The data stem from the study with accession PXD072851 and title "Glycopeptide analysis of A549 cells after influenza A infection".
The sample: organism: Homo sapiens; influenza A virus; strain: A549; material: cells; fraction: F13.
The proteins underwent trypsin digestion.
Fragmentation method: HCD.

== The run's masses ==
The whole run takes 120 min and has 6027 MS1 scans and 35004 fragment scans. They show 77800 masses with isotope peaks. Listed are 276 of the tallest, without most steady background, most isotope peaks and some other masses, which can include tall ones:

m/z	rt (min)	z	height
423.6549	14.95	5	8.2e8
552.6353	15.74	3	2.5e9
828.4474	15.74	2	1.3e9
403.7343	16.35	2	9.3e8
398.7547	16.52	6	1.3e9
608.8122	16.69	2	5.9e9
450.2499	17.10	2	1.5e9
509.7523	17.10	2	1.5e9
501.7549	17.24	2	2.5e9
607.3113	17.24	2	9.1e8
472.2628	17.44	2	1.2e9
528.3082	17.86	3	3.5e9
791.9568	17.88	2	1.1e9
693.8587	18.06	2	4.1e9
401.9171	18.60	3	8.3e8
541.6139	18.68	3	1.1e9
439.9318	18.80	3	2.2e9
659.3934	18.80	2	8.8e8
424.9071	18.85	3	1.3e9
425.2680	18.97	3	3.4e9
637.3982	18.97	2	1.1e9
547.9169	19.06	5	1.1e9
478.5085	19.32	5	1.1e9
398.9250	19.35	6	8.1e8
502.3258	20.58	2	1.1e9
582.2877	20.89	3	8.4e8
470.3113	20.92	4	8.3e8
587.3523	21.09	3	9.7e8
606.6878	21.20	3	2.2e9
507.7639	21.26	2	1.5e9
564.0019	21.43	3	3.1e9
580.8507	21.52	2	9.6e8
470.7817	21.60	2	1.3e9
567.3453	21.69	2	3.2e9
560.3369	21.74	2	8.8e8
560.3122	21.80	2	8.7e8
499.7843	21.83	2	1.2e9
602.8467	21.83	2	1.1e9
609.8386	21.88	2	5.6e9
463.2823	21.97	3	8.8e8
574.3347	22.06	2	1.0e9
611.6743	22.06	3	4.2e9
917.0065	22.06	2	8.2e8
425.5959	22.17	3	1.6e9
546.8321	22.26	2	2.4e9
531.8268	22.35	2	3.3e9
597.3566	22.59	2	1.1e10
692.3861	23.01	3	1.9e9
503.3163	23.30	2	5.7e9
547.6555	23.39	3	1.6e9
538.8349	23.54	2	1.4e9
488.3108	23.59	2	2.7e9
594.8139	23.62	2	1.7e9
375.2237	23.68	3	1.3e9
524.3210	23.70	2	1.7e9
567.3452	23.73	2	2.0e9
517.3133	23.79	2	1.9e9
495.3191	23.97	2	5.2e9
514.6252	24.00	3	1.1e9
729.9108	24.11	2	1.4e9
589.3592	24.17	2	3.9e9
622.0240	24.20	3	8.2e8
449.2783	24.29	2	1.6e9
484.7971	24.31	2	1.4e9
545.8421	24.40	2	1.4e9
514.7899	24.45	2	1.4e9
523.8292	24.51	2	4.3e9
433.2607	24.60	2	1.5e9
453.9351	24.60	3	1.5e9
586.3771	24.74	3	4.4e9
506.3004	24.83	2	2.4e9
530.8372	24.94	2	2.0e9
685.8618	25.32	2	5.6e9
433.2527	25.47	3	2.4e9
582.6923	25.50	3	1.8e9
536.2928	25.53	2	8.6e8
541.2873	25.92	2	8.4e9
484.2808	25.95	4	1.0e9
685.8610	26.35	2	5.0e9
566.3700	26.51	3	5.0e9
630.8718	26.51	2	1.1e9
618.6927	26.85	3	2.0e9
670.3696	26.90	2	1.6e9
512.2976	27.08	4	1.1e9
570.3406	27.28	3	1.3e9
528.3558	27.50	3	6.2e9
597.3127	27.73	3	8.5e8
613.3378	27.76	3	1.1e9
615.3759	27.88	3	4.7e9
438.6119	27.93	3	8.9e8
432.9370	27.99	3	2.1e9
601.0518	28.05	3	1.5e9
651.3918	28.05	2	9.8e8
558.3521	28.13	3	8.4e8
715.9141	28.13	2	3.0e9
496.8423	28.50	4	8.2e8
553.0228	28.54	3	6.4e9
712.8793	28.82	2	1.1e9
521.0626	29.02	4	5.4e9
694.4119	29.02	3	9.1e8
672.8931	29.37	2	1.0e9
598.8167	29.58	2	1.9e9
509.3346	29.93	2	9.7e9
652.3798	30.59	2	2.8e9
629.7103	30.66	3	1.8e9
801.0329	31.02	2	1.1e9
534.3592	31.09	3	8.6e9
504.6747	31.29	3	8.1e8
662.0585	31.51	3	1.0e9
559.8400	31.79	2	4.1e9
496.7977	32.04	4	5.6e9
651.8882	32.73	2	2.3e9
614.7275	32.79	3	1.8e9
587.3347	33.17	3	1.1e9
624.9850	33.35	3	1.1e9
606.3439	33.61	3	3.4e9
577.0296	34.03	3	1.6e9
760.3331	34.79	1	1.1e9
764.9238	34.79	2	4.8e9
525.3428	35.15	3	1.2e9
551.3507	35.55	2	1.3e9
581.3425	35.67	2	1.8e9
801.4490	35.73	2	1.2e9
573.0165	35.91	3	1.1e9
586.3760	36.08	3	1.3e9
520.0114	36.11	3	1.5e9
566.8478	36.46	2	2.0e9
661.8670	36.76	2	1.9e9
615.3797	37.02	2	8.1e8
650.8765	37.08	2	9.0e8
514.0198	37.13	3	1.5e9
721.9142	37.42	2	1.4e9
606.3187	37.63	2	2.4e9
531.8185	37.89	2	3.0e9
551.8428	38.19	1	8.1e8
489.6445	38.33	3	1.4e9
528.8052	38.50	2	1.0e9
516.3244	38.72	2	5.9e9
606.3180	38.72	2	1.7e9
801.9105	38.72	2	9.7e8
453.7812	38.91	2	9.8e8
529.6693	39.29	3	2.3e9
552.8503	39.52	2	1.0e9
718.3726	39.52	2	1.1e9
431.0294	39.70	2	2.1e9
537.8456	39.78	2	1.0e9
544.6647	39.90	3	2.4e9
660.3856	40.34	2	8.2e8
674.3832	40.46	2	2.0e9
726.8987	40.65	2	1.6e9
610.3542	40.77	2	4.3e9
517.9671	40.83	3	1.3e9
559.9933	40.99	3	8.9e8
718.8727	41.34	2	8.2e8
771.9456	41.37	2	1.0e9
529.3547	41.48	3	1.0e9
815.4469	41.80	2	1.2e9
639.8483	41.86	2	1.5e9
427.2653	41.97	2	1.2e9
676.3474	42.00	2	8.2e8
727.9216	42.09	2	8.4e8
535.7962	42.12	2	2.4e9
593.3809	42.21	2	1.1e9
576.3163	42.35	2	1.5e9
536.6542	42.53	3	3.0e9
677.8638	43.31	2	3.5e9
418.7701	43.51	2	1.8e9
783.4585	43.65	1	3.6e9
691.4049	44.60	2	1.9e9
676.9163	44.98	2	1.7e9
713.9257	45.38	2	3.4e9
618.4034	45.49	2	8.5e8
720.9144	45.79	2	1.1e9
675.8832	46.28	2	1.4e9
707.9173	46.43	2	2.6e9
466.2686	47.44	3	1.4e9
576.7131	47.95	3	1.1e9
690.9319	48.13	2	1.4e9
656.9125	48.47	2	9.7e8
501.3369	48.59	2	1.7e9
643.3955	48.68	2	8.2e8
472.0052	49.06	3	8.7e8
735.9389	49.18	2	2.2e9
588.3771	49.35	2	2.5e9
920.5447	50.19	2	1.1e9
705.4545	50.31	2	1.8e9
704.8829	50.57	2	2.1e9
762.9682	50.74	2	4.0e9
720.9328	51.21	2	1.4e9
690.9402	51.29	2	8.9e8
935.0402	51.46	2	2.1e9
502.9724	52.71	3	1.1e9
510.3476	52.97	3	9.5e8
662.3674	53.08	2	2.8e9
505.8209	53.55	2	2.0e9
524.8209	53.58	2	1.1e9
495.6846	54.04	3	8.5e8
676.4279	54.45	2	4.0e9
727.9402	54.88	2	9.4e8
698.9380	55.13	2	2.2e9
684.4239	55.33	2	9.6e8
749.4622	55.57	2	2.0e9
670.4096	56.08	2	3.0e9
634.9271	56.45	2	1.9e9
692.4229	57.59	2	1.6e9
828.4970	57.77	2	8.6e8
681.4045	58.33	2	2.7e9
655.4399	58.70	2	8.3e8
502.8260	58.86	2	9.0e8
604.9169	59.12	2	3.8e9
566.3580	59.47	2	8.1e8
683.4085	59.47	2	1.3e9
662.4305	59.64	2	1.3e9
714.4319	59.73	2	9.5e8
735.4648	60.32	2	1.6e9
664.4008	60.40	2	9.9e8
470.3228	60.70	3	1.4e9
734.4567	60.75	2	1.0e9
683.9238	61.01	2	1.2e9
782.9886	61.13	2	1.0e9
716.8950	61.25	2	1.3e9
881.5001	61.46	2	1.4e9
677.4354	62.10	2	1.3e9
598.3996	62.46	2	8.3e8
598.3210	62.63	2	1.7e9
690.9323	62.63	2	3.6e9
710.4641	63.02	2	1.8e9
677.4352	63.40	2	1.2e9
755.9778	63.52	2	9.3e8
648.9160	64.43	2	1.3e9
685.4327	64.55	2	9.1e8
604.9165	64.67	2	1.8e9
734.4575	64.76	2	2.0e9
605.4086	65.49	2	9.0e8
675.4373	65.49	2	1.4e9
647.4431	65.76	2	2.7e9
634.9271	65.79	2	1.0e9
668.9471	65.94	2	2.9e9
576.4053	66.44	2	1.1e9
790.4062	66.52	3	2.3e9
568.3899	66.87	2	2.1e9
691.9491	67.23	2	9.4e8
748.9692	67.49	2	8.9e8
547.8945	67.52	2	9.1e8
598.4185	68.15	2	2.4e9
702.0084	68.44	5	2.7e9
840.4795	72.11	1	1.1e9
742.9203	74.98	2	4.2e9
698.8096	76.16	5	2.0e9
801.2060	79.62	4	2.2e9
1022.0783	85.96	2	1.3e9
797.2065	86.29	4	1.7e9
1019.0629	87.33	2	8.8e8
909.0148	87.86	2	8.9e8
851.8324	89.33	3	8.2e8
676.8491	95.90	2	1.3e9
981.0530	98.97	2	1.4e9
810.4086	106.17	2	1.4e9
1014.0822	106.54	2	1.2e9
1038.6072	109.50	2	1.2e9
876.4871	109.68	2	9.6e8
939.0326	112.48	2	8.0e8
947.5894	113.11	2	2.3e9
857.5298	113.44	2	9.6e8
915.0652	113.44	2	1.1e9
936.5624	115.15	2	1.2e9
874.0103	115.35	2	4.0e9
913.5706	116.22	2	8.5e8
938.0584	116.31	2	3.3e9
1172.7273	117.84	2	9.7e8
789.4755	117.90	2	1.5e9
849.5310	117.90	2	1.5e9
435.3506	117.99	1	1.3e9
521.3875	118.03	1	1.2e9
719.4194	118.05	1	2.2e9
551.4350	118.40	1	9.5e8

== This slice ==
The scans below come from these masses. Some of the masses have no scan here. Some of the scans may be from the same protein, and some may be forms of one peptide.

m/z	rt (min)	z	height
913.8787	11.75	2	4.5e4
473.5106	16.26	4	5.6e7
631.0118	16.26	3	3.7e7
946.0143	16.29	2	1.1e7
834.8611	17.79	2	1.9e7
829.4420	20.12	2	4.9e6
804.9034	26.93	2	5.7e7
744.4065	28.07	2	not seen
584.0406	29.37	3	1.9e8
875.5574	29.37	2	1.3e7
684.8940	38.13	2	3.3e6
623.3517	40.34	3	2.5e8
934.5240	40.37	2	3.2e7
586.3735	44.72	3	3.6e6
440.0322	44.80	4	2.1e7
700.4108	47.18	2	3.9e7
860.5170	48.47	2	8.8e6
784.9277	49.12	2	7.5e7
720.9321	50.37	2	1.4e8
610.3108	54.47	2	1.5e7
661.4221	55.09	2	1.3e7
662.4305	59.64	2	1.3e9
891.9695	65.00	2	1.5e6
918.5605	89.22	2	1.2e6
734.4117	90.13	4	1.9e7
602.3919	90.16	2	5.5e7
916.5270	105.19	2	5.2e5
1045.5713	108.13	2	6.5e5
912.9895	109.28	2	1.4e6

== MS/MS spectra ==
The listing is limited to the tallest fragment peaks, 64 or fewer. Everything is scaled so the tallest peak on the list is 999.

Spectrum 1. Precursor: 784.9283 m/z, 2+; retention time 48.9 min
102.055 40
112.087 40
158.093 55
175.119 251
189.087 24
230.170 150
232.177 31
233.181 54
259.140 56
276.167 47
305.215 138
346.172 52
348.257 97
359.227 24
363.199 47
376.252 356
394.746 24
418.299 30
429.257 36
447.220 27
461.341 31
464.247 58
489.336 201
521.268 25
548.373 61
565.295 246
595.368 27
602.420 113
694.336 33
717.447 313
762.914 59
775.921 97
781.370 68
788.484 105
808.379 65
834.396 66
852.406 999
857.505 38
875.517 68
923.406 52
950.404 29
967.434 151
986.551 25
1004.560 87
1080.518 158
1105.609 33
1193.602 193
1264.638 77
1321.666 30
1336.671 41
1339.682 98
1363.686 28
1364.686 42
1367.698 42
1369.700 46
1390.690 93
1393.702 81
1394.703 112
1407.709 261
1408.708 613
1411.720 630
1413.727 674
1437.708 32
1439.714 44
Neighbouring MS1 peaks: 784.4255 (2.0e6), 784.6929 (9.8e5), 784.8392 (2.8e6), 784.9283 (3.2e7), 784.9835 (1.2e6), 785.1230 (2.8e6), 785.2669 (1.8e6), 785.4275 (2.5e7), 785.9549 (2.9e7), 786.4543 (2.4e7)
Plausible peptides:
1) [TMTpro]-ALLDASETTSTR (99%)
Protein: E3 ubiquitin/ISG15 ligase TRIM25 (TRIM25, Q14258)
Assigned peaks: y8 = 852.406, b1 = 376.252, b4 = 717.447, y1 = 175.119, y5 = 565.295, b2 = 489.336, y11 = 1193.602, y10 = 1080.518, y9 = 967.434, intact tag = 305.215, b3 = 602.420, b5 = 788.484, p-H2O²⁺ = 775.921, a1 = 348.257, b7 = 1004.560, b6 = 875.517, y7 = 781.370, y8-H2O = 834.396, y4 = 464.247, y2-NH3 = 259.140, y1-NH3 = 158.093, y3-NH3 = 346.172, y2 = 276.167, y3 = 363.199, Imm-R-NH3 = 112.087, Imm-E = 102.055, b6-H2O = 857.505, y6 = 694.336, b8 = 1105.609, a2 = 461.341, y9-NH3 = 950.404, y4-NH3 = 447.220, b7-H2O = 986.551, internal TS = 189.087

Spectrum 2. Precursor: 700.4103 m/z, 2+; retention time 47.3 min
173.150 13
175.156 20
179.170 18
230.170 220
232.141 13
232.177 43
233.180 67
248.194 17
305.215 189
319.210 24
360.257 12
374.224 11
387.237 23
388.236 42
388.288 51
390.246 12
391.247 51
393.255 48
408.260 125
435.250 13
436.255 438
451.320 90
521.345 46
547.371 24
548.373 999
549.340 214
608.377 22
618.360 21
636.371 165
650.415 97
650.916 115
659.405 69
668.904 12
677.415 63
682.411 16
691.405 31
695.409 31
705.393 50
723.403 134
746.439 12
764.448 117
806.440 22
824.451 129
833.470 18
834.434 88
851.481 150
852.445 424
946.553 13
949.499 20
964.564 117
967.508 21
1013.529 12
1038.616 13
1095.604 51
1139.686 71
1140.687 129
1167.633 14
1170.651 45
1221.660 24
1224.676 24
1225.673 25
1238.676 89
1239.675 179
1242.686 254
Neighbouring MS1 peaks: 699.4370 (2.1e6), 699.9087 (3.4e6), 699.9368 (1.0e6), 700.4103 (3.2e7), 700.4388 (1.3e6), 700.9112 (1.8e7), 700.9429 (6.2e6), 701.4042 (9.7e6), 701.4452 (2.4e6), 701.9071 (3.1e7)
Plausible peptides:
1) [TMTpro]-MLSSEPK[TMTpro] (99%)
Protein: tRNA (adenine(58)-N(1))-methyltransferase non-catalytic subunit TRM6 (TRMT6, Q9UJA5)
Assigned peaks: y2 = 548.373, b1 = 436.255, b5 = 852.445, b2 = 549.340, intact tag = 305.215, b3 = 636.371, y5 = 851.481, b4 = 723.403, a5 = 824.451, a1 = 408.260, y4 = 764.448, y6 = 964.564, y1 = 451.320, b5-H2O = 834.434, y3-H2O = 659.405, y3 = 677.415, b4-H2O = 705.393, a2 = 521.345, a4 = 695.409, p-H2O²⁺ = 691.405, a3 = 608.377, b3-H2O = 618.360, b6 = 949.499, y5-H2O = 833.470, y6-H2O = 946.553, y4-H2O = 746.439

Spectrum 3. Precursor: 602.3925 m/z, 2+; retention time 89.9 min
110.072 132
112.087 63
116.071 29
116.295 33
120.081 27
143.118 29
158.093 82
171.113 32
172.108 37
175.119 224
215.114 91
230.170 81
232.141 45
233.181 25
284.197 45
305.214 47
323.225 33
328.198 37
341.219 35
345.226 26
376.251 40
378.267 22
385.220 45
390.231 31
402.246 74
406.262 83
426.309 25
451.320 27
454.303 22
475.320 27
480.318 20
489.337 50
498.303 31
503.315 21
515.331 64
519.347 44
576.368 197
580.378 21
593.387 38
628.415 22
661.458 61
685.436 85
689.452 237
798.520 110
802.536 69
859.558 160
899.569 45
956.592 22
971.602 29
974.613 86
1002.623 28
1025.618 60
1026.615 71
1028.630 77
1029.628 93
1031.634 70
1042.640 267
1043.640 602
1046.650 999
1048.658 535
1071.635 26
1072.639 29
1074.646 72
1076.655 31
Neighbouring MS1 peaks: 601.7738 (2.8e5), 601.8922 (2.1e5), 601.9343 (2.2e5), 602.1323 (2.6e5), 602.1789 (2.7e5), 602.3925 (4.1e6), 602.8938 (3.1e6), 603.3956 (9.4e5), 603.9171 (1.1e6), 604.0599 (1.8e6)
Plausible peptides:
1) [TMTpro]-TLGILGLGR (75%)
2) [TMTpro]-TLGIIGLGR (20%)
Leucine and isoleucine cannot be told apart here.
Protein: D-3-phosphoglycerate dehydrogenase (PHGDH, O43175) (or a close relative)
Assigned peaks for the leading candidate: b4 = 689.452, y1 = 175.119, b3 = 576.368, b6 = 859.558, y8 = 798.520, y2-NH3 = 215.114, y7 = 685.436, b1 = 406.262, y1-NH3 = 158.093, y4 = 402.246, b5 = 802.536, y5 = 515.331, Imm-R-NH3 = 112.087, a4 = 661.458, intact tag = 305.214, y2 = 232.141, internal LGI = 284.197, y4-NH3 = 385.220, b2 = 519.347, p-H2O²⁺ = 593.387, y3-NH3 = 328.198, internal GILG = 341.219, y5-NH3 = 498.303, y3 = 345.226, a1 = 378.267, y6 = 628.415

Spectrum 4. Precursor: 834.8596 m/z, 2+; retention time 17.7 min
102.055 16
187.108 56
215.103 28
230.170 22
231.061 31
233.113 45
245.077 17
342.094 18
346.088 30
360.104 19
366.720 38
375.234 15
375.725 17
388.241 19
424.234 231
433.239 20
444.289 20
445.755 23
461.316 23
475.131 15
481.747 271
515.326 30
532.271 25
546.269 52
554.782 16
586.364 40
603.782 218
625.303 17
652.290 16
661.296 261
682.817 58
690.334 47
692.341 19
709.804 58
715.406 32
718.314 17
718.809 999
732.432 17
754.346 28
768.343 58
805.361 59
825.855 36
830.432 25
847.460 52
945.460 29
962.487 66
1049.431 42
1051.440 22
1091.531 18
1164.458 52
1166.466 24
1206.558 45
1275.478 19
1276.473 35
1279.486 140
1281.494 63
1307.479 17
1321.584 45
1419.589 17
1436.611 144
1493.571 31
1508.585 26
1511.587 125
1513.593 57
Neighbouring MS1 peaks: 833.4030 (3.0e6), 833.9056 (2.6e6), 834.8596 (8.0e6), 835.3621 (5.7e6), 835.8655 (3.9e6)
Plausible peptides:
1) [TMTpro]-RAAEDDEDDDVD (99%)
Protein: Prothymosin alpha (PTMA, P06454)
Assigned peaks: b10²⁺ = 718.809, b6²⁺ = 481.747, b9²⁺ = 661.296, b8²⁺ = 603.782, b10 = 1436.611, b6 = 962.487, b11²⁺ = 768.343, b10-H2O²⁺ = 709.804, b7²⁺ = 546.269, b5 = 847.460, b8 = 1206.558, b9 = 1321.584, y2 = 233.113, b3-NH3 = 586.364, p-H2O²⁺ = 825.855, b4-NH3 = 715.406, internal DD = 231.061, internal DDD = 346.088, b2-NH3 = 515.326, b6-NH3 = 945.460, y2-H2O = 215.103, b5-NH3 = 830.432, b1 = 461.316, internal EDD = 360.104, b7 = 1091.531, internal EDD-H2O = 342.094, b10-NH3 = 1419.589, internal ED = 245.077, b4 = 732.432, b9-H2O²⁺ = 652.290, Imm-E = 102.055, internal DDED = 475.131

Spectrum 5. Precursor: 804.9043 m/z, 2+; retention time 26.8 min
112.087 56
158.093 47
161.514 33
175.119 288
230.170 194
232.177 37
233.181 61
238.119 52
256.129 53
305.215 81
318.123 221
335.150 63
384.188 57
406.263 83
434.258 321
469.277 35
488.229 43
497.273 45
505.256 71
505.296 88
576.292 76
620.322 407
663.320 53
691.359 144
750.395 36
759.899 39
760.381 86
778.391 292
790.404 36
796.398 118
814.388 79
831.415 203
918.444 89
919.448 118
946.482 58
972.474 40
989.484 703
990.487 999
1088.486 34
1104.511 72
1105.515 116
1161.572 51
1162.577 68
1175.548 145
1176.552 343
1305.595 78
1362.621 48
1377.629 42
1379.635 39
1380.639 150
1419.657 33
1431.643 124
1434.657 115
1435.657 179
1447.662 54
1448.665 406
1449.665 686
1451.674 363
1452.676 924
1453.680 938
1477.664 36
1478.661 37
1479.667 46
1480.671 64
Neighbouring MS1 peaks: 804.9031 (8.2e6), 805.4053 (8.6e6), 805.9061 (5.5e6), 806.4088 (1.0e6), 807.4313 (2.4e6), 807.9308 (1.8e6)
Plausible peptides:
1) [TMTpro]-EADASPASAGIC[Carbamidomethyl]R (99%)
Protein: Nuclear pore complex protein Nup85 (NUP85, Q9BW27)
Assigned peaks: y10 = 989.484, b3 = 620.322, b1 = 434.258, b5 = 778.391, y1 = 175.119, y2-NH3 = 318.123, y8 = 831.415, y12 = 1175.548, b4 = 691.359, y9 = 918.444, b2 = 505.296, b5-H2O = 760.381, a1 = 406.263, intact tag = 305.215, y8-NH3 = 814.388, y5 = 576.292, y11 = 1104.511, y4 = 505.256, b10+i = 1162.577, y2 = 335.150, b7 = 946.482, internal PASAG = 384.188, Imm-R-NH3 = 112.087, y6 = 663.320, internal ASP = 256.129, internal ASP-H2O = 238.119, b10 = 1161.572, y1-NH3 = 158.093, internal PASAGI = 497.273, y4-NH3 = 488.229, a5 = 750.395

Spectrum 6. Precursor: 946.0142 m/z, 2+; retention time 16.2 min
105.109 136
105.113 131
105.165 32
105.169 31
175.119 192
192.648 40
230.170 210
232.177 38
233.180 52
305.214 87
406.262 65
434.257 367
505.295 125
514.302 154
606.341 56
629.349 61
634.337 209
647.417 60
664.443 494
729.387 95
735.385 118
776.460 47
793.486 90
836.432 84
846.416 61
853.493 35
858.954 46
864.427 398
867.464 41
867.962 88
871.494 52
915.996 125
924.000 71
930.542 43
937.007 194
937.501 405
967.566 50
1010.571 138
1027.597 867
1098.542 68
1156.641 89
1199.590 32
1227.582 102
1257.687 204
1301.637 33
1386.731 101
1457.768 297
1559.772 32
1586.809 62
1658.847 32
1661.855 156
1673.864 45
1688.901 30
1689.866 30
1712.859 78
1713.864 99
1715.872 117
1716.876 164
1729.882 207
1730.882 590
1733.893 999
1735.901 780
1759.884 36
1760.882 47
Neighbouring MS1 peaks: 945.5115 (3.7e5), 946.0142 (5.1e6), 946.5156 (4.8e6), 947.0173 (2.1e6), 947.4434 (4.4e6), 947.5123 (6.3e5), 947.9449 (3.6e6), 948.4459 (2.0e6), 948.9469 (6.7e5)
Plausible peptides:
1) [TMTpro]-EAETEPHEGK[TMTpro]R (99%)
Protein: Protein BUD31 homolog (BUD31, P41223)
Assigned peaks: y6 = 1027.597, y3 = 664.443, p-NH3²⁺ = 937.501, b5 = 864.427, b1 = 434.257, y10 = 1457.768, b3 = 634.337, y8 = 1257.687, p-H2O²⁺ = 937.007, y1 = 175.119, y6²⁺ = 514.302, y6-NH3 = 1010.571, b2 = 505.295, b4 = 735.385, b8 = 1227.582, y9 = 1386.731, y10²⁺ = 729.387, y4 = 793.486, y7 = 1156.641, intact tag = 305.214, a5 = 836.432, b7 = 1098.542, a1 = 406.262, b5-H2O = 846.416, y8²⁺ = 629.349, y3-NH3 = 647.417, a3 = 606.341, y4-NH3 = 776.460, b10²⁺ = 858.954, y5 = 930.542, a8 = 1199.590

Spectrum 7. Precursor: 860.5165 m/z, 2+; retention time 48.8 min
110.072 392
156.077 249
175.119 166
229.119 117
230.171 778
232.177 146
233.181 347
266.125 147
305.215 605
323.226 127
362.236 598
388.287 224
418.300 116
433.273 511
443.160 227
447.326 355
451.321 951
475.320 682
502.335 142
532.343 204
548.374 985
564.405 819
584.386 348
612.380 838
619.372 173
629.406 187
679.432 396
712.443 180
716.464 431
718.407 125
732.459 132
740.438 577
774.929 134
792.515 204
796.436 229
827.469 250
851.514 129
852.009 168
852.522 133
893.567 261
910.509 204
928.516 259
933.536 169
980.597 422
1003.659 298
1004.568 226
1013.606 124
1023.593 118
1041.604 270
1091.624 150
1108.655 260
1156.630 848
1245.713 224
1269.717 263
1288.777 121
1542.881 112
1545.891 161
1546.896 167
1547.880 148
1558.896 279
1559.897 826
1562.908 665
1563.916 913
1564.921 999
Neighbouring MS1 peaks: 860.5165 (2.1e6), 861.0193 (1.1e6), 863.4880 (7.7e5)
Plausible peptides:
1) [TMTpro]-GIHQSTIDLK[TMTpro] (99%)
Protein: E3 ubiquitin/ISG15 ligase TRIM25 (TRIM25, Q14258)
Assigned peaks: y1 = 451.321, b8 = 1156.630, b3 = 612.380, y2 = 564.405, b2 = 475.320, intact tag = 305.215, b1 = 362.236, b4 = 740.438, y6 = 980.597, y3 = 679.432, Imm-H = 110.072, a2 = 447.326, a3 = 584.386, b7 = 1041.604, b9 = 1269.717, y5 = 893.567, y7 = 1108.655, b6 = 928.516, b5 = 827.469, y8 = 1245.713, b6-H2O = 910.509, y4 = 792.515, a4 = 712.443, p-NH3²⁺ = 852.009, y7-NH3 = 1091.624, internal HQ = 266.125, p-H2O²⁺ = 851.514, a7 = 1013.606, b7-H2O = 1023.593, internal ID = 229.119

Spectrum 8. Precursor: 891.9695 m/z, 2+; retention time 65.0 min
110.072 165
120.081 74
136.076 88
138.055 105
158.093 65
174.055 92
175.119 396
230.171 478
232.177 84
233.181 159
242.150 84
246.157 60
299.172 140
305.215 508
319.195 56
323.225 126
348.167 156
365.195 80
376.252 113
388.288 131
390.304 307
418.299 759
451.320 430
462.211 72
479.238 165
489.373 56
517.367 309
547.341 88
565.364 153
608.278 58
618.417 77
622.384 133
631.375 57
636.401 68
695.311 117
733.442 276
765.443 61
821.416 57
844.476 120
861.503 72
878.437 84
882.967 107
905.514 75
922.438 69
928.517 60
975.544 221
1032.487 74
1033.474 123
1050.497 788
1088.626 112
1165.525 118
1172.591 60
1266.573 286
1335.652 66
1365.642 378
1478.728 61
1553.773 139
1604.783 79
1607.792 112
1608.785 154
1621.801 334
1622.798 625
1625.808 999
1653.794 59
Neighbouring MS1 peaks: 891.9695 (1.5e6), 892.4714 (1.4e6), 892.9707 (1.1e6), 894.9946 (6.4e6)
Plausible peptides:
1) [TMTpro]-LVTDQNISENW[Trp->Kynurenin]R (90%)
Protein: Low molecular weight phosphotyrosine protein phosphatase (ACP1, P24666)
Assigned peaks: y8 = 1050.497, b1 = 418.299, intact tag = 305.215, y1 = 175.119, y11 = 1365.642, b2 = 517.367, a1 = 390.304, y10 = 1266.573, b4 = 733.442, b6 = 975.544, y3 = 479.238, y2-NH3 = 348.167, y8-NH3 = 1033.474, b5-NH3 = 844.476, y9 = 1165.525, y5 = 695.311, b7 = 1088.626, p-H2O²⁺ = 882.967, y2 = 365.195, b3 = 618.417, y8-H2O = 1032.487, y3-NH3 = 462.211, b5 = 861.503, y7 = 922.438, y1-NH3 = 158.093, y4 = 608.278, a2 = 489.373

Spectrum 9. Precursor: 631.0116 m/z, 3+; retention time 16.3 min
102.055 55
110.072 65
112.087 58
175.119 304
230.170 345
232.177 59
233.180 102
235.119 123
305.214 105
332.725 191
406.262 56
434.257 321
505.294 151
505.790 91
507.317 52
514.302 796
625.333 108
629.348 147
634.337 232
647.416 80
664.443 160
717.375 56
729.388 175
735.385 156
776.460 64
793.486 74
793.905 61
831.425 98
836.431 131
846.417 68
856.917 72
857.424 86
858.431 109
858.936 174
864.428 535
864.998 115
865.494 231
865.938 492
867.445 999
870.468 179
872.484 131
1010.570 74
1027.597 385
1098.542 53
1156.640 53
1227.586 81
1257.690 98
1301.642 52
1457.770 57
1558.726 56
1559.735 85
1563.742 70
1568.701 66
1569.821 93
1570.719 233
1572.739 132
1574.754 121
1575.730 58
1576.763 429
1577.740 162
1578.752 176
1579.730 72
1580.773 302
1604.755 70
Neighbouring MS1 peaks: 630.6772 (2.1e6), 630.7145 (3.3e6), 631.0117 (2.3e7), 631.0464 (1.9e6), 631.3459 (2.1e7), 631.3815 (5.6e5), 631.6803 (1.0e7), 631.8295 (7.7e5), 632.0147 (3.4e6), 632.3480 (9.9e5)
Same neutral mass as scan 6, at another charge and at about the same time. Recurring here: that scan's y4, y6, y6²⁺, y7, y8, y8²⁺, y10 and y10²⁺.
Plausible peptides:
1) [TMTpro]-EAETEPHEGK[TMTpro]R (99%)
Protein: Protein BUD31 homolog (BUD31, P41223)
Assigned peaks: y6²⁺ = 514.302, b5 = 864.428, y6 = 1027.597, b1 = 434.257, y1 = 175.119, b3 = 634.337, y3²⁺ = 332.725, y10²⁺ = 729.388, y3 = 664.443, b4 = 735.385, b2 = 505.294, y8²⁺ = 629.348, a5 = 836.431, internal PH = 235.119, p-NH3³⁺ = 625.333, intact tag = 305.214, y8 = 1257.690, y6-NH3²⁺ = 505.790, b8 = 1227.586, y3-NH3 = 647.416, y6-NH3 = 1010.570, y4 = 793.486, b5-H2O = 846.417, Imm-H = 110.072, y4-NH3 = 776.460, Imm-R-NH3 = 112.087, y10 = 1457.770, b4-H2O = 717.375, a1 = 406.262, Imm-E = 102.055, b7 = 1098.542, y7 = 1156.640

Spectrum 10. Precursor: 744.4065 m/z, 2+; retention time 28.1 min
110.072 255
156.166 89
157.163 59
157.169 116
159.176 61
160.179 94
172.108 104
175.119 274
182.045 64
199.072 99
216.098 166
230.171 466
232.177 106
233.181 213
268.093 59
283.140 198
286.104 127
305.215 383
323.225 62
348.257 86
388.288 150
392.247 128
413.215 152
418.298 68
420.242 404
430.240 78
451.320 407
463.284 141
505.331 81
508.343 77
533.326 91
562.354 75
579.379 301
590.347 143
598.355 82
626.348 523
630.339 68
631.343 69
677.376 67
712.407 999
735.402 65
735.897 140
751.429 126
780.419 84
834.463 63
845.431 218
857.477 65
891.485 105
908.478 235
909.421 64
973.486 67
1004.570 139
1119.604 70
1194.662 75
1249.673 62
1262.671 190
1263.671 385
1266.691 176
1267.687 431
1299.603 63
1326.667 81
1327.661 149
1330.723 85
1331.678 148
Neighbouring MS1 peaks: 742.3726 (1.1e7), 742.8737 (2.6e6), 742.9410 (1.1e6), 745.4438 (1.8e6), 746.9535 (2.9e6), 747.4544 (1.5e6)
Plausible peptides:
1) [TMTpro]-DLGM[Oxidation]GDQK[TMTpro] (99%)
Protein: Sodium/hydrogen exchanger 7 (SLC9A7, Q96T83)
Assigned peaks: p-CH4SO²⁺ = 712.407, y1 = 451.320, b1 = 420.242, intact tag = 305.215, y2 = 579.379, b6-CH4SO = 845.431, b3 = 590.347, p-NH3²⁺ = 735.897, y7-CH4SO = 1004.570, a1 = 392.247, y4 = 751.429, y6-CH4SO = 891.485, b2 = 533.326, a2 = 505.331, a3 = 562.354, b7-CH4SO = 973.486, y3-NH3 = 677.376, p-H2O²⁺ = 735.402, y5-CH4SO = 834.463

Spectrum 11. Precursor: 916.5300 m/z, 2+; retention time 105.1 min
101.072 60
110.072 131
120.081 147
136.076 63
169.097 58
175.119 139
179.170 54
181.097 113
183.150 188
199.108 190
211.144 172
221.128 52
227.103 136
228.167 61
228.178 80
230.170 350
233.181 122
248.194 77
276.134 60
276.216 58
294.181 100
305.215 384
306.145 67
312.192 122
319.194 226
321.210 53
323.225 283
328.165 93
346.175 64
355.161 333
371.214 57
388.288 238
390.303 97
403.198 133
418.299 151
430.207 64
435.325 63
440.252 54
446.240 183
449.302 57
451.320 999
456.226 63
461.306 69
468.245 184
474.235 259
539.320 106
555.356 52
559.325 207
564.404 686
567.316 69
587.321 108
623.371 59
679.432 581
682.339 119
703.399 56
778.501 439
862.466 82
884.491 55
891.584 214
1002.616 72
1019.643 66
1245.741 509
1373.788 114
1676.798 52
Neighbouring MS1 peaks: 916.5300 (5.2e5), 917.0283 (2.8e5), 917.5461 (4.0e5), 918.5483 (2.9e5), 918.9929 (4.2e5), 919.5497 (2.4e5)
Plausible peptides:
1) LPTFGAPEQLVDLK[TMTpro] (99%)
Protein: E3 ubiquitin/ISG15 ligase TRIM25 (TRIM25, Q14258)
Assigned peaks: y1 = 451.320, y2 = 564.404, y3 = 679.432, y8 = 1245.741, y4 = 778.501, intact tag = 305.215, internal PEQ = 355.161, internal PTFGA = 474.235, y5 = 891.584, a6 = 559.325, internal PT = 199.108, a2 = 183.150, internal PEQL = 468.245, b2 = 211.144, Imm-F = 120.081, internal PE = 227.103, internal PTFG = 403.198, b3 = 312.192, internal PEQLVD = 682.339, y10 = 1373.788, internal PT-H2O = 181.097, b6 = 587.321, b3-H2O = 294.181, internal PTF-H2O = 328.165, y6-NH3 = 1002.616, internal PEQLV = 567.316, internal TFG = 306.145, y6 = 1019.643, internal PTF = 346.175, Imm-Q = 101.072, internal FGA = 276.134, y8²⁺ = 623.371, internal AP = 169.097

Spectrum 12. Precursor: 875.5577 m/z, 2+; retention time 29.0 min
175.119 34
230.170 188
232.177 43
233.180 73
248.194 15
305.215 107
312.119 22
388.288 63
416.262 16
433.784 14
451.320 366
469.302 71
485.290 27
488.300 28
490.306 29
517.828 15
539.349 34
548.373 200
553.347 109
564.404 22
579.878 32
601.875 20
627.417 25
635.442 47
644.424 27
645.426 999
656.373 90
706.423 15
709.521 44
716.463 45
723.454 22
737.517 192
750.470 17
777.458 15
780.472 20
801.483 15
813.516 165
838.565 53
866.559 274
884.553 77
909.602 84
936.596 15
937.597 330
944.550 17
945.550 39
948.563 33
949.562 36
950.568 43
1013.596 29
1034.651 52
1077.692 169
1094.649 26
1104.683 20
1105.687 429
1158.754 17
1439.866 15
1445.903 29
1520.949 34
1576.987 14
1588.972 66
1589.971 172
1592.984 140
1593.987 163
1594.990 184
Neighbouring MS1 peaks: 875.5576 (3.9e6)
Plausible peptides:
1) [TMTpro]-K[TMTpro]EAPAPPK[TMTpro] (99%)
Protein: Large ribosomal subunit protein uL23 (RPL23A, P62750)
Assigned peaks: y3 = 645.426, b5 = 1105.687, y1 = 451.320, b3 = 937.597, b2 = 866.559, y2 = 548.373, b1 = 737.517, a5 = 1077.692, y5 = 813.516, b5²⁺ = 553.347, intact tag = 305.215, a3 = 909.602, y6 = 884.553, a2 = 838.565, b4 = 1034.651, y4 = 716.463, a1 = 709.521, y7 = 1013.596, y3-H2O = 627.417, b6²⁺ = 601.875, b4²⁺ = 517.828

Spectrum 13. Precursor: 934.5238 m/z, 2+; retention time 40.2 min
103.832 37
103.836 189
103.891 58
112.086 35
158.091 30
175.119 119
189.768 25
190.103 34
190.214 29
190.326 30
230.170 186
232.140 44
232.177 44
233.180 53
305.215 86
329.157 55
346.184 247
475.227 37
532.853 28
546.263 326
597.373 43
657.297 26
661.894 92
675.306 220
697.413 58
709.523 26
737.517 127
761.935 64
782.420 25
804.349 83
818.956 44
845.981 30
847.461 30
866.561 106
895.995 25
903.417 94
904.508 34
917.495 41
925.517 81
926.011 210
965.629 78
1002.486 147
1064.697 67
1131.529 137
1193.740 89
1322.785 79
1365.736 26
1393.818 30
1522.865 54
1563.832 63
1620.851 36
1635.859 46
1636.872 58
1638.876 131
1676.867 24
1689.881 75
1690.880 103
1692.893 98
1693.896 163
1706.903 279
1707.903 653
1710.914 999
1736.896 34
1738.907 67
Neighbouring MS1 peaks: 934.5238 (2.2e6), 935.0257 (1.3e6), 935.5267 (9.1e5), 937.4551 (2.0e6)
Plausible peptides:
1) [TMTpro]-K[TMTpro]EVVEEAENGR (99%)
Protein: Prothymosin alpha (PTMA, P06454)
Assigned peaks: y5 = 546.263, y3 = 346.184, y6 = 675.306, p-NH3²⁺ = 926.011, y9 = 1002.486, y10 = 1131.529, b1 = 737.517, y1 = 175.119, b2 = 866.561, y8 = 903.417, b6²⁺ = 661.894, b5 = 1193.740, intact tag = 305.215, y7 = 804.349, p-H2O²⁺ = 925.517, b6 = 1322.785, b3 = 965.629, b4 = 1064.697, b8²⁺ = 761.935, b7²⁺ = 697.413, y3-NH3 = 329.157, b8 = 1522.865, y2 = 232.140, b9²⁺ = 818.956, b5²⁺ = 597.373, y4 = 475.227, Imm-R-NH3 = 112.086, b10²⁺ = 847.461, y1-NH3 = 158.091, b7 = 1393.818, y6-H2O = 657.297, a1 = 709.523

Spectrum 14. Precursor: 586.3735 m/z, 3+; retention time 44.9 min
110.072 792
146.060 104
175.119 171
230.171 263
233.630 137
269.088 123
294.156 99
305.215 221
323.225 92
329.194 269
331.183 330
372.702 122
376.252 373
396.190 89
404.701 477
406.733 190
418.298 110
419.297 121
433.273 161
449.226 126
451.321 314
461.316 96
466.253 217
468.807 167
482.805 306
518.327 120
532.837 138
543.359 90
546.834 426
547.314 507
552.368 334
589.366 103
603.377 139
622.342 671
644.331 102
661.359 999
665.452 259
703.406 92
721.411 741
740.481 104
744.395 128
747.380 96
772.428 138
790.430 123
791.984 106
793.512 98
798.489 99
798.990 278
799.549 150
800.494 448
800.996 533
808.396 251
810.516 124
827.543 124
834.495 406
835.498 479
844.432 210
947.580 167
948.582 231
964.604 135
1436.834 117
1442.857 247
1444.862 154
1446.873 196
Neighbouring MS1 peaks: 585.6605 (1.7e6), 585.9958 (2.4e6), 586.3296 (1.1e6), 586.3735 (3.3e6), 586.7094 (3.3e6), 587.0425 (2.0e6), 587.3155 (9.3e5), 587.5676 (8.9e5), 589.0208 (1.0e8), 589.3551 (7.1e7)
Plausible peptides:
1) [TMTpro]-RVPGLHQLTK[TMTpro] (99%)
Protein: Ribonuclease P protein subunit p25-like protein (RPP25L, Q8N5L8)
Assigned peaks: Imm-H = 110.072, b7²⁺ = 546.834, y2 = 552.368, y1 = 451.321, b6²⁺ = 482.805, y3 = 665.452, intact tag = 305.215, b6-NH3 = 947.580, a5 = 799.549, b8²⁺ = 603.377, b6 = 964.604, b5-NH3 = 810.516, b5 = 827.543, y4 = 793.512, b1 = 461.316, b2-NH3 = 543.359
Likely co-fragmented peptide: [TMTpro]-AGNNM[Oxidation]LLVGVHGPR/3 at m/z 585.66, with y1 = 175.119, y3 = 329.194, b2 = 433.273, y4 = 466.253, b3 = 547.314, y6 = 622.342, b4 = 661.359, y7 = 721.411, b5 = 808.396, y8 = 834.495

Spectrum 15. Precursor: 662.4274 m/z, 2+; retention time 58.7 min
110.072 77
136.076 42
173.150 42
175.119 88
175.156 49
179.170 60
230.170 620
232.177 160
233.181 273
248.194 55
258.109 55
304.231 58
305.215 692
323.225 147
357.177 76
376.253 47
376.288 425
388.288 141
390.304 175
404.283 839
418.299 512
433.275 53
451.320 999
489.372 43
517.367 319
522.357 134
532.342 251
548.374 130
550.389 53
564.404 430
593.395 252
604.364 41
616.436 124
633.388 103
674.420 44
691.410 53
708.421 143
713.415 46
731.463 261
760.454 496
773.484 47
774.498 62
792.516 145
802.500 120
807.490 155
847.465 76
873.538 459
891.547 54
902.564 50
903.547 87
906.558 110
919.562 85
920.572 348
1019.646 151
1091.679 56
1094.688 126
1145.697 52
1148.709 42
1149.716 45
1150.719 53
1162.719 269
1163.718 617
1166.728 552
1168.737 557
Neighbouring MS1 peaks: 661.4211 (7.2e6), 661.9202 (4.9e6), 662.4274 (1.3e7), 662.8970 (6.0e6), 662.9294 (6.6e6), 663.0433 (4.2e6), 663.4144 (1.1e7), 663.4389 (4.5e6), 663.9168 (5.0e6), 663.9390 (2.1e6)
Plausible peptides:
1) [TMTpro]-LVVDAAK[TMTpro] (99%)
Protein: Arf-GAP with coiled-coil, ANK repeat and PH domain-containing protein 2 (ACAP2, Q15057)
Assigned peaks: y1 = 451.320, intact tag = 305.215, b1 = 418.299, b6 = 873.538, b2 = 517.367, b4 = 731.463, y3 = 593.395, a1 = 390.304, y5 = 807.490, y4 = 708.421, y2 = 522.357, b3 = 616.436, b5 = 802.500, y6 = 906.558, internal VDAA = 357.177, internal DAA = 258.109, a2 = 489.372

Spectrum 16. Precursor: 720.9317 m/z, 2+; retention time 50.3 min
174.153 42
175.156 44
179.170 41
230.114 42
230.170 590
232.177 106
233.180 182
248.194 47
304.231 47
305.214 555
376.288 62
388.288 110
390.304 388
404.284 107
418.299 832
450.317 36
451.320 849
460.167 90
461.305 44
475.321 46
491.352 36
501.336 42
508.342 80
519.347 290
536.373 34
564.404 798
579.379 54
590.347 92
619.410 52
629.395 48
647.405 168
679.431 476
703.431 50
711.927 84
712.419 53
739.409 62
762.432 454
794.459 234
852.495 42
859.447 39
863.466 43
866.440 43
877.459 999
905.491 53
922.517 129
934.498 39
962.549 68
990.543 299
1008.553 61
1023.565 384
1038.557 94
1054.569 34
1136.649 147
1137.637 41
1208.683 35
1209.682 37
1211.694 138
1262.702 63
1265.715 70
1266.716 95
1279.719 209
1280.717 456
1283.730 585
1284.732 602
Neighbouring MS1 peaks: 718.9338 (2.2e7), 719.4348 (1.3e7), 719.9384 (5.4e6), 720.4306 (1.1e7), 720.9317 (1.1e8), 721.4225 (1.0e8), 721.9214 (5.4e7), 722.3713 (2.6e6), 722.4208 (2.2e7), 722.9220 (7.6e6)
Plausible peptides:
1) [TMTpro]-LTQDDIK[TMTpro] (99%)
Protein: tRNA (adenine(58)-N(1))-methyltransferase non-catalytic subunit TRM6 (TRMT6, Q9UJA5)
Assigned peaks: b5 = 877.459, y1 = 451.320, b1 = 418.299, y2 = 564.404, intact tag = 305.214, y3 = 679.431, b4 = 762.432, a1 = 390.304, y6 = 1023.565, b6 = 990.543, b2 = 519.347, y4 = 794.459, b3 = 647.405, y5 = 922.517, internal TQDD = 460.167, p-H2O²⁺ = 711.927, a6 = 962.549, y5-NH3 = 905.491, p-NH3²⁺ = 712.419, a3 = 619.410, b3-H2O = 629.395, b2-H2O = 501.336, internal TQ = 230.114, b5-H2O = 859.447, a2 = 491.352

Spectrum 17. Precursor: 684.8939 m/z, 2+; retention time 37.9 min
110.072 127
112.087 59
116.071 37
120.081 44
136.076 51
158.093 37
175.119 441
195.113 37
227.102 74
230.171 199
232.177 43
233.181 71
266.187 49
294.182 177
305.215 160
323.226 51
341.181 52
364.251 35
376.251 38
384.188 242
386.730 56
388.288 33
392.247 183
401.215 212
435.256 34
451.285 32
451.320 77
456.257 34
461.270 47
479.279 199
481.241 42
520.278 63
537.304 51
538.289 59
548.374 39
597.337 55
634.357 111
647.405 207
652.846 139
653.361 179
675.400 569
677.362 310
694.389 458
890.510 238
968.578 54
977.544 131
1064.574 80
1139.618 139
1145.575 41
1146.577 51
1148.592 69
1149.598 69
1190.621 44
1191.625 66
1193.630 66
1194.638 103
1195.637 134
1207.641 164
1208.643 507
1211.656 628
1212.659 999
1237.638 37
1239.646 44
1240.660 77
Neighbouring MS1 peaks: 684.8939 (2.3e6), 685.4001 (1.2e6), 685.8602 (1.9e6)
Plausible peptides:
1) [TMTpro]-SSPVPPVPER (99%)
Protein: Protein FAM83H (FAM83H, Q6ZRV2)
Assigned peaks: b4 = 675.400, y6 = 694.389, y1 = 175.119, y6-NH3 = 677.362, y3-NH3 = 384.188, y8 = 890.510, y3 = 401.215, a4 = 647.405, b2 = 479.279, b1 = 392.247, internal PVP = 294.182, intact tag = 305.215, y9 = 977.544, internal PPVPE = 520.278, Imm-R-NH3 = 112.087, y5 = 597.337, b7 = 968.578, b2-H2O = 461.270, y1-NH3 = 158.093, a1 = 364.251, a2 = 451.285

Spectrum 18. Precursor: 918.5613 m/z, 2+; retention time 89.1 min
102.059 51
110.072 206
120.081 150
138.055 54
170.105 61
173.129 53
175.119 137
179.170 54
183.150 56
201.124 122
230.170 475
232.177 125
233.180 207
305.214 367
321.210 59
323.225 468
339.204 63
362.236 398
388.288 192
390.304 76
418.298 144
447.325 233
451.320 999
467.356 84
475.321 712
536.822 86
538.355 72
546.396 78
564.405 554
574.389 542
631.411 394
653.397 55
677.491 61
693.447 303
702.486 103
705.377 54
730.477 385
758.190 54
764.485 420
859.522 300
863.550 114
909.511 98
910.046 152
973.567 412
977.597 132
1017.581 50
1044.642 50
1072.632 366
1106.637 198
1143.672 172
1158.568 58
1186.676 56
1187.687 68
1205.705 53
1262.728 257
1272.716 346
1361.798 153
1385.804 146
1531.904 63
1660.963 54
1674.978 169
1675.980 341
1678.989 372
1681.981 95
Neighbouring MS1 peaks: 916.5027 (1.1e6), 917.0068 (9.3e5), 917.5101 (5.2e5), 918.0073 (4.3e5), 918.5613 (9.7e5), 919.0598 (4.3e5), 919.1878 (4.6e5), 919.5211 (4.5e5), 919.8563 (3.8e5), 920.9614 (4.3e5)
Plausible peptides:
1) [TMTpro]-GIVGVENVAELK[TMTpro] (99%)
Protein: Glycogen phosphorylase, liver form (PYGL, P06737)
Assigned peaks: y1 = 451.320, b2 = 475.321, y2 = 564.405, b3 = 574.389, y4 = 764.485, b7 = 973.567, b1 = 362.236, b4 = 631.411, b5 = 730.477, intact tag = 305.214, b8 = 1072.632, b10 = 1272.716, y3 = 693.447, b6 = 859.522, y9 = 1262.728, a2 = 447.325, y7 = 1106.637, b9 = 1143.672, y10 = 1361.798, p-NH3²⁺ = 910.046, b11 = 1385.804, y6 = 977.597, y5 = 863.550, a5 = 702.486, a3 = 546.396, y8-H2O = 1187.687, y8 = 1205.705, a8 = 1044.642

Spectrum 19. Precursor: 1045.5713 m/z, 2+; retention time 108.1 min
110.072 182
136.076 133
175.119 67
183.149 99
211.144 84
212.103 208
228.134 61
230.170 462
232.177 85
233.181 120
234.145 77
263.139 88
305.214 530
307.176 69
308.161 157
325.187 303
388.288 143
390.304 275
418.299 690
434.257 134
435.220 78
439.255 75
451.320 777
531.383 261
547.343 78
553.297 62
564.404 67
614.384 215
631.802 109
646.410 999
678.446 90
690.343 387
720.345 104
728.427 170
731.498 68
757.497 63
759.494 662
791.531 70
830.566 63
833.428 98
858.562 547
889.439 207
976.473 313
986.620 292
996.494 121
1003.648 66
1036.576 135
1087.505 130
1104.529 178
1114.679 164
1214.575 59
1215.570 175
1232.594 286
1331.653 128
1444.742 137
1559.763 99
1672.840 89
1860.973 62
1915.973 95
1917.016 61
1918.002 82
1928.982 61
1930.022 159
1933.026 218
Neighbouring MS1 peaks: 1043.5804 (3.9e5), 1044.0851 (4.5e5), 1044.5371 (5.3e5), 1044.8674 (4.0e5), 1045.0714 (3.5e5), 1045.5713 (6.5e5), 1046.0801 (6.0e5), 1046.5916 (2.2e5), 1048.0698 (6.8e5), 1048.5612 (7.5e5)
Plausible peptides:
1) [TMTpro]-LLDLVQQSC[Carbamidomethyl]N[Deamidated]YK[TMTpro] (85%)
Protein: NHP2-like protein 1 (SNU13, P55769)
Assigned peaks: b3 = 646.410, y1 = 451.320, b1 = 418.299, b4 = 759.494, b5 = 858.562, intact tag = 305.214, y5 = 976.473, b6 = 986.620, y7 = 1232.594, a1 = 390.304, b2 = 531.383, y2 = 614.384, y4 = 889.439, y6 = 1104.529, y7-NH3 = 1215.570, b7 = 1114.679, y9 = 1444.742, p-H2O²⁺ = 1036.576, Imm-Y = 136.076, y6-NH3 = 1087.505, y8 = 1331.653, y10 = 1559.763, y11 = 1672.840, a4 = 731.498, a5 = 830.566, internal VQ = 228.134, y7-H2O = 1214.575

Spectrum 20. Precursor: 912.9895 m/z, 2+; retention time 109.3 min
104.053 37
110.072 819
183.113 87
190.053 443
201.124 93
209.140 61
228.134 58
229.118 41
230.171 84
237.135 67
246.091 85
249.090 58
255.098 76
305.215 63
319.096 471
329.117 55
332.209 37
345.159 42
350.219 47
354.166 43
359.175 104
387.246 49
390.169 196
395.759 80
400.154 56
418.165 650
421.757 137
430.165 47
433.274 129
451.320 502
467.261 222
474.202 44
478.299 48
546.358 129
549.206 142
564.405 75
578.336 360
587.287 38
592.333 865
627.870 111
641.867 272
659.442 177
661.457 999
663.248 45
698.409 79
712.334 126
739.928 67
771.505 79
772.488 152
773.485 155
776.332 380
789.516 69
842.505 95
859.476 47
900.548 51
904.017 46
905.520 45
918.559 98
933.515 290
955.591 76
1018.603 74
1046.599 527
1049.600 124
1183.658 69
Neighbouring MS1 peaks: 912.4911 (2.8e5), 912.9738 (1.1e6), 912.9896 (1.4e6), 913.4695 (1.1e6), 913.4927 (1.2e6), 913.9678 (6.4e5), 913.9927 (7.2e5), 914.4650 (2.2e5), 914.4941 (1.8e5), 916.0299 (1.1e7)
Plausible peptides:
1) [TMTpro]-QLLNC[Carbamidomethyl]LHVITM[Oxidation]Y (99%)
Protein: Glycogen phosphorylase, liver form (PYGL, P06737)
Assigned peaks: b7²⁺ = 592.333, Imm-H = 110.072, b6 = 1046.599, b5 = 933.515, b8²⁺ = 641.867, b3 = 659.442, b4 = 773.485, b2 = 546.358, b1 = 433.274, b9²⁺ = 698.409, a6 = 1018.603, b7 = 1183.658, b10-H2O²⁺ = 739.928, intact tag = 305.215, y2 = 329.117, y3 = 430.165, internal LHV = 350.219, a5 = 905.520, Imm-M = 104.053

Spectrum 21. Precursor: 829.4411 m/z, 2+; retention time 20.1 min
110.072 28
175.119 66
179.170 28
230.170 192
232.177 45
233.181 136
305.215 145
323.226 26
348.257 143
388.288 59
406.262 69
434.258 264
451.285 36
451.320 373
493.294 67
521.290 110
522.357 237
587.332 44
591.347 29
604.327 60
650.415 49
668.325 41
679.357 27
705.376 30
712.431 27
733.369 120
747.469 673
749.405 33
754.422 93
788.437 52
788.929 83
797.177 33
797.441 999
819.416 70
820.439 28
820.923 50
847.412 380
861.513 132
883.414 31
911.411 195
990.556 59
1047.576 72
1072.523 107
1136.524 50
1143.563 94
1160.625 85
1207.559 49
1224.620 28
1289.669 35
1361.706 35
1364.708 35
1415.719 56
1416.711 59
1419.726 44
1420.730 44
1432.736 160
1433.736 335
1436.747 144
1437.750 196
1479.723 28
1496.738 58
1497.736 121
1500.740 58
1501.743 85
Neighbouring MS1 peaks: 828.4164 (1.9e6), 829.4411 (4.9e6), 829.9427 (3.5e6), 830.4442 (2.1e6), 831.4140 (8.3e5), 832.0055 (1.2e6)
Plausible peptides:
1) [TMTpro]-ESM[Oxidation]ENPQAK[TMTpro] (99%)
Protein: Calmodulin-regulated spectrin-associated protein 2 (CAMSAP2, Q08AD1)
Assigned peaks: p-CH4SO²⁺ = 797.441, y4 = 747.469, b5-CH4SO = 847.412, y1 = 451.320, b1 = 434.258, y2 = 522.357, b5 = 911.411, intact tag = 305.215, y5 = 861.513, b4-CH4SO = 733.369, b2 = 521.290, b7-CH4SO = 1072.523, b8-CH4SO = 1143.563, y8-CH4SO = 1160.625, a1 = 406.262, a2 = 493.294, b3-CH4SO = 604.327, y6 = 990.556, p-NH3²⁺ = 820.923, b7 = 1136.524, y3 = 650.415, b8 = 1207.559, b3 = 668.325, a5 = 883.414, p-H2O²⁺ = 820.439, y8 = 1224.620

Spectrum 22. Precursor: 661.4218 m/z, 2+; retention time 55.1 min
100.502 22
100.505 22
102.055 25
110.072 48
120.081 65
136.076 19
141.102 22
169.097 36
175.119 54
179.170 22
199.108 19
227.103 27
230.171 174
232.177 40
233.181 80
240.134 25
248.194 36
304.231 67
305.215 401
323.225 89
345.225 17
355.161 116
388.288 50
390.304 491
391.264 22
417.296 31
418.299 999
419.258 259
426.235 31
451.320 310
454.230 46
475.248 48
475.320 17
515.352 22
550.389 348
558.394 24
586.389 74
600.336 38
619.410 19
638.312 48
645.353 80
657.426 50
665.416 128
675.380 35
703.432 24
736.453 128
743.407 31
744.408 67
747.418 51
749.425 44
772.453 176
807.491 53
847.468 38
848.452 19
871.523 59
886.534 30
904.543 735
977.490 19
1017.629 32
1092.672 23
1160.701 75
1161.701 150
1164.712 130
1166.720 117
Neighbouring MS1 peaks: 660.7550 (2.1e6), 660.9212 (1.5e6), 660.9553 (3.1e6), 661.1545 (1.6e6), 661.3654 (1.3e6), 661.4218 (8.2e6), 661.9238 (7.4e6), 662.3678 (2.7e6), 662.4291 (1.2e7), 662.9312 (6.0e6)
Plausible peptides:
1) [TMTpro]-LPAADVK[TMTpro] (99%)
Protein: Vacuolar protein sorting-associated protein 33A (VPS33A, Q96AX1)
Assigned peaks: b1 = 418.299, y6 = 904.543, a1 = 390.304, intact tag = 305.215, y2 = 550.389, y1 = 451.320, b5 = 772.453, y3 = 665.416, y4 = 736.453, internal PAAD = 355.161, b3 = 586.389, b6 = 871.523, y5 = 807.491, b4 = 657.426, internal PAADV = 454.230, internal PA = 169.097, y6-H2O = 886.534, internal PAA = 240.134, a3 = 558.394, b2 = 515.352, internal PA-CO = 141.102

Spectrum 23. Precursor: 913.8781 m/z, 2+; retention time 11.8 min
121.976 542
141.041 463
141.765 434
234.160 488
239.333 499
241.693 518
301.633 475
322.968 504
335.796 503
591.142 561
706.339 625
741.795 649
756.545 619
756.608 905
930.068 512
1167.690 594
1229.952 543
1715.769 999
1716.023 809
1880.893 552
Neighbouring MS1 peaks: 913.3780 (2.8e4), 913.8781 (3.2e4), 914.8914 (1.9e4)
Plausible peptides: no reliable match

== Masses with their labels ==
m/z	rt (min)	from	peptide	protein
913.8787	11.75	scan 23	unknown	-
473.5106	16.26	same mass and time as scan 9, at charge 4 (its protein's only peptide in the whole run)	[TMTpro]-EAETEPHEGK[TMTpro]R	BUD31 (rests on one peptide)
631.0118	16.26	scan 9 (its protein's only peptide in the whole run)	[TMTpro]-EAETEPHEGK[TMTpro]R	BUD31 (rests on one peptide)
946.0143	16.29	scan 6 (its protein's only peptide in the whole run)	[TMTpro]-EAETEPHEGK[TMTpro]R	BUD31 (rests on one peptide)
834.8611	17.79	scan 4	[TMTpro]-RAAEDDEDDDVD	PTMA
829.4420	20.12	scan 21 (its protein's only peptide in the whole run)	[TMTpro]-ESM[Oxidation]ENPQAK[TMTpro]	CAMSAP2 (rests on one peptide)
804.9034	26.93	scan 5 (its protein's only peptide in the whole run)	[TMTpro]-EADASPASAGIC[Carbamidomethyl]R	NUP85 (rests on one peptide)
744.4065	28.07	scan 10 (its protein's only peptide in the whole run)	[TMTpro]-DLGM[Oxidation]GDQK[TMTpro]	SLC9A7 (rests on one peptide)
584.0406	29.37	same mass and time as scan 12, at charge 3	[TMTpro]-K[TMTpro]EAPAPPK[TMTpro]	RPL23A
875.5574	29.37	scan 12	[TMTpro]-K[TMTpro]EAPAPPK[TMTpro]	RPL23A
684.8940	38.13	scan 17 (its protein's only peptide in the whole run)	[TMTpro]-SSPVPPVPER	FAM83H (rests on one peptide)
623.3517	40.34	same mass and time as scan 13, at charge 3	[TMTpro]-K[TMTpro]EVVEEAENGR	PTMA
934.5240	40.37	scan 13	[TMTpro]-K[TMTpro]EVVEEAENGR	PTMA
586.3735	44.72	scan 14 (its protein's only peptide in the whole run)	[TMTpro]-RVPGLHQLTK[TMTpro]	RPP25L (rests on one peptide)
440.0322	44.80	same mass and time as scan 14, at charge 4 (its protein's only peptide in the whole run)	[TMTpro]-RVPGLHQLTK[TMTpro]	RPP25L (rests on one peptide)
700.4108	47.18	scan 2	[TMTpro]-MLSSEPK[TMTpro]	TRMT6
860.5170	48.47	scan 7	[TMTpro]-GIHQSTIDLK[TMTpro]	TRIM25
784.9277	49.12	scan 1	[TMTpro]-ALLDASETTSTR	TRIM25
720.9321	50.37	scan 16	[TMTpro]-LTQDDIK[TMTpro]	TRMT6
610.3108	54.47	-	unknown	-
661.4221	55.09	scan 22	[TMTpro]-LPAADVK[TMTpro]	VPS33A
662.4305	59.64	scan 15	[TMTpro]-LVVDAAK[TMTpro]	ACAP2
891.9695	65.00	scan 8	[TMTpro]-LVTDQNISENW[Trp->Kynurenin]R	ACP1
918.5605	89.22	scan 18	[TMTpro]-GIVGVENVAELK[TMTpro]	PYGL
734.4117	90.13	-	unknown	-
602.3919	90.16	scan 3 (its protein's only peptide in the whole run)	[TMTpro]-TLGILGLGR (I or L uncertain)	PHGDH (or a close relative) (rests on one peptide)
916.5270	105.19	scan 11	LPTFGAPEQLVDLK[TMTpro]	TRIM25
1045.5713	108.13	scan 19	[TMTpro]-LLDLVQQSC[Carbamidomethyl]N[Deamidated]YK[TMTpro]	SNU13
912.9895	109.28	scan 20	[TMTpro]-QLLNC[Carbamidomethyl]LHVITM[Oxidation]Y	PYGL

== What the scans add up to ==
- Scans 1, 7 and 11: 3 peptides of E3 ubiquitin/ISG15 ligase TRIM25 (TRIM25, Q14258). These scans cover residues 250-261, 336-345 and 403-416 of its 630 residues.
- Scans 2 and 16: 2 peptides of tRNA (adenine(58)-N(1))-methyltransferase non-catalytic subunit TRM6 (TRMT6, Q9UJA5). These scans cover residues 106-112 and 274-280 of its 497 residues.
- Scans 4 and 13: 2 peptides of Prothymosin alpha (PTMA, P06454). These scans cover residues 21-31 and 90-101 of its 111 residues.
- Scans 18 and 20: 2 peptides of Glycogen phosphorylase, liver form (PYGL, P06737). These scans cover residues 18-29 and 577-588 of its 847 residues.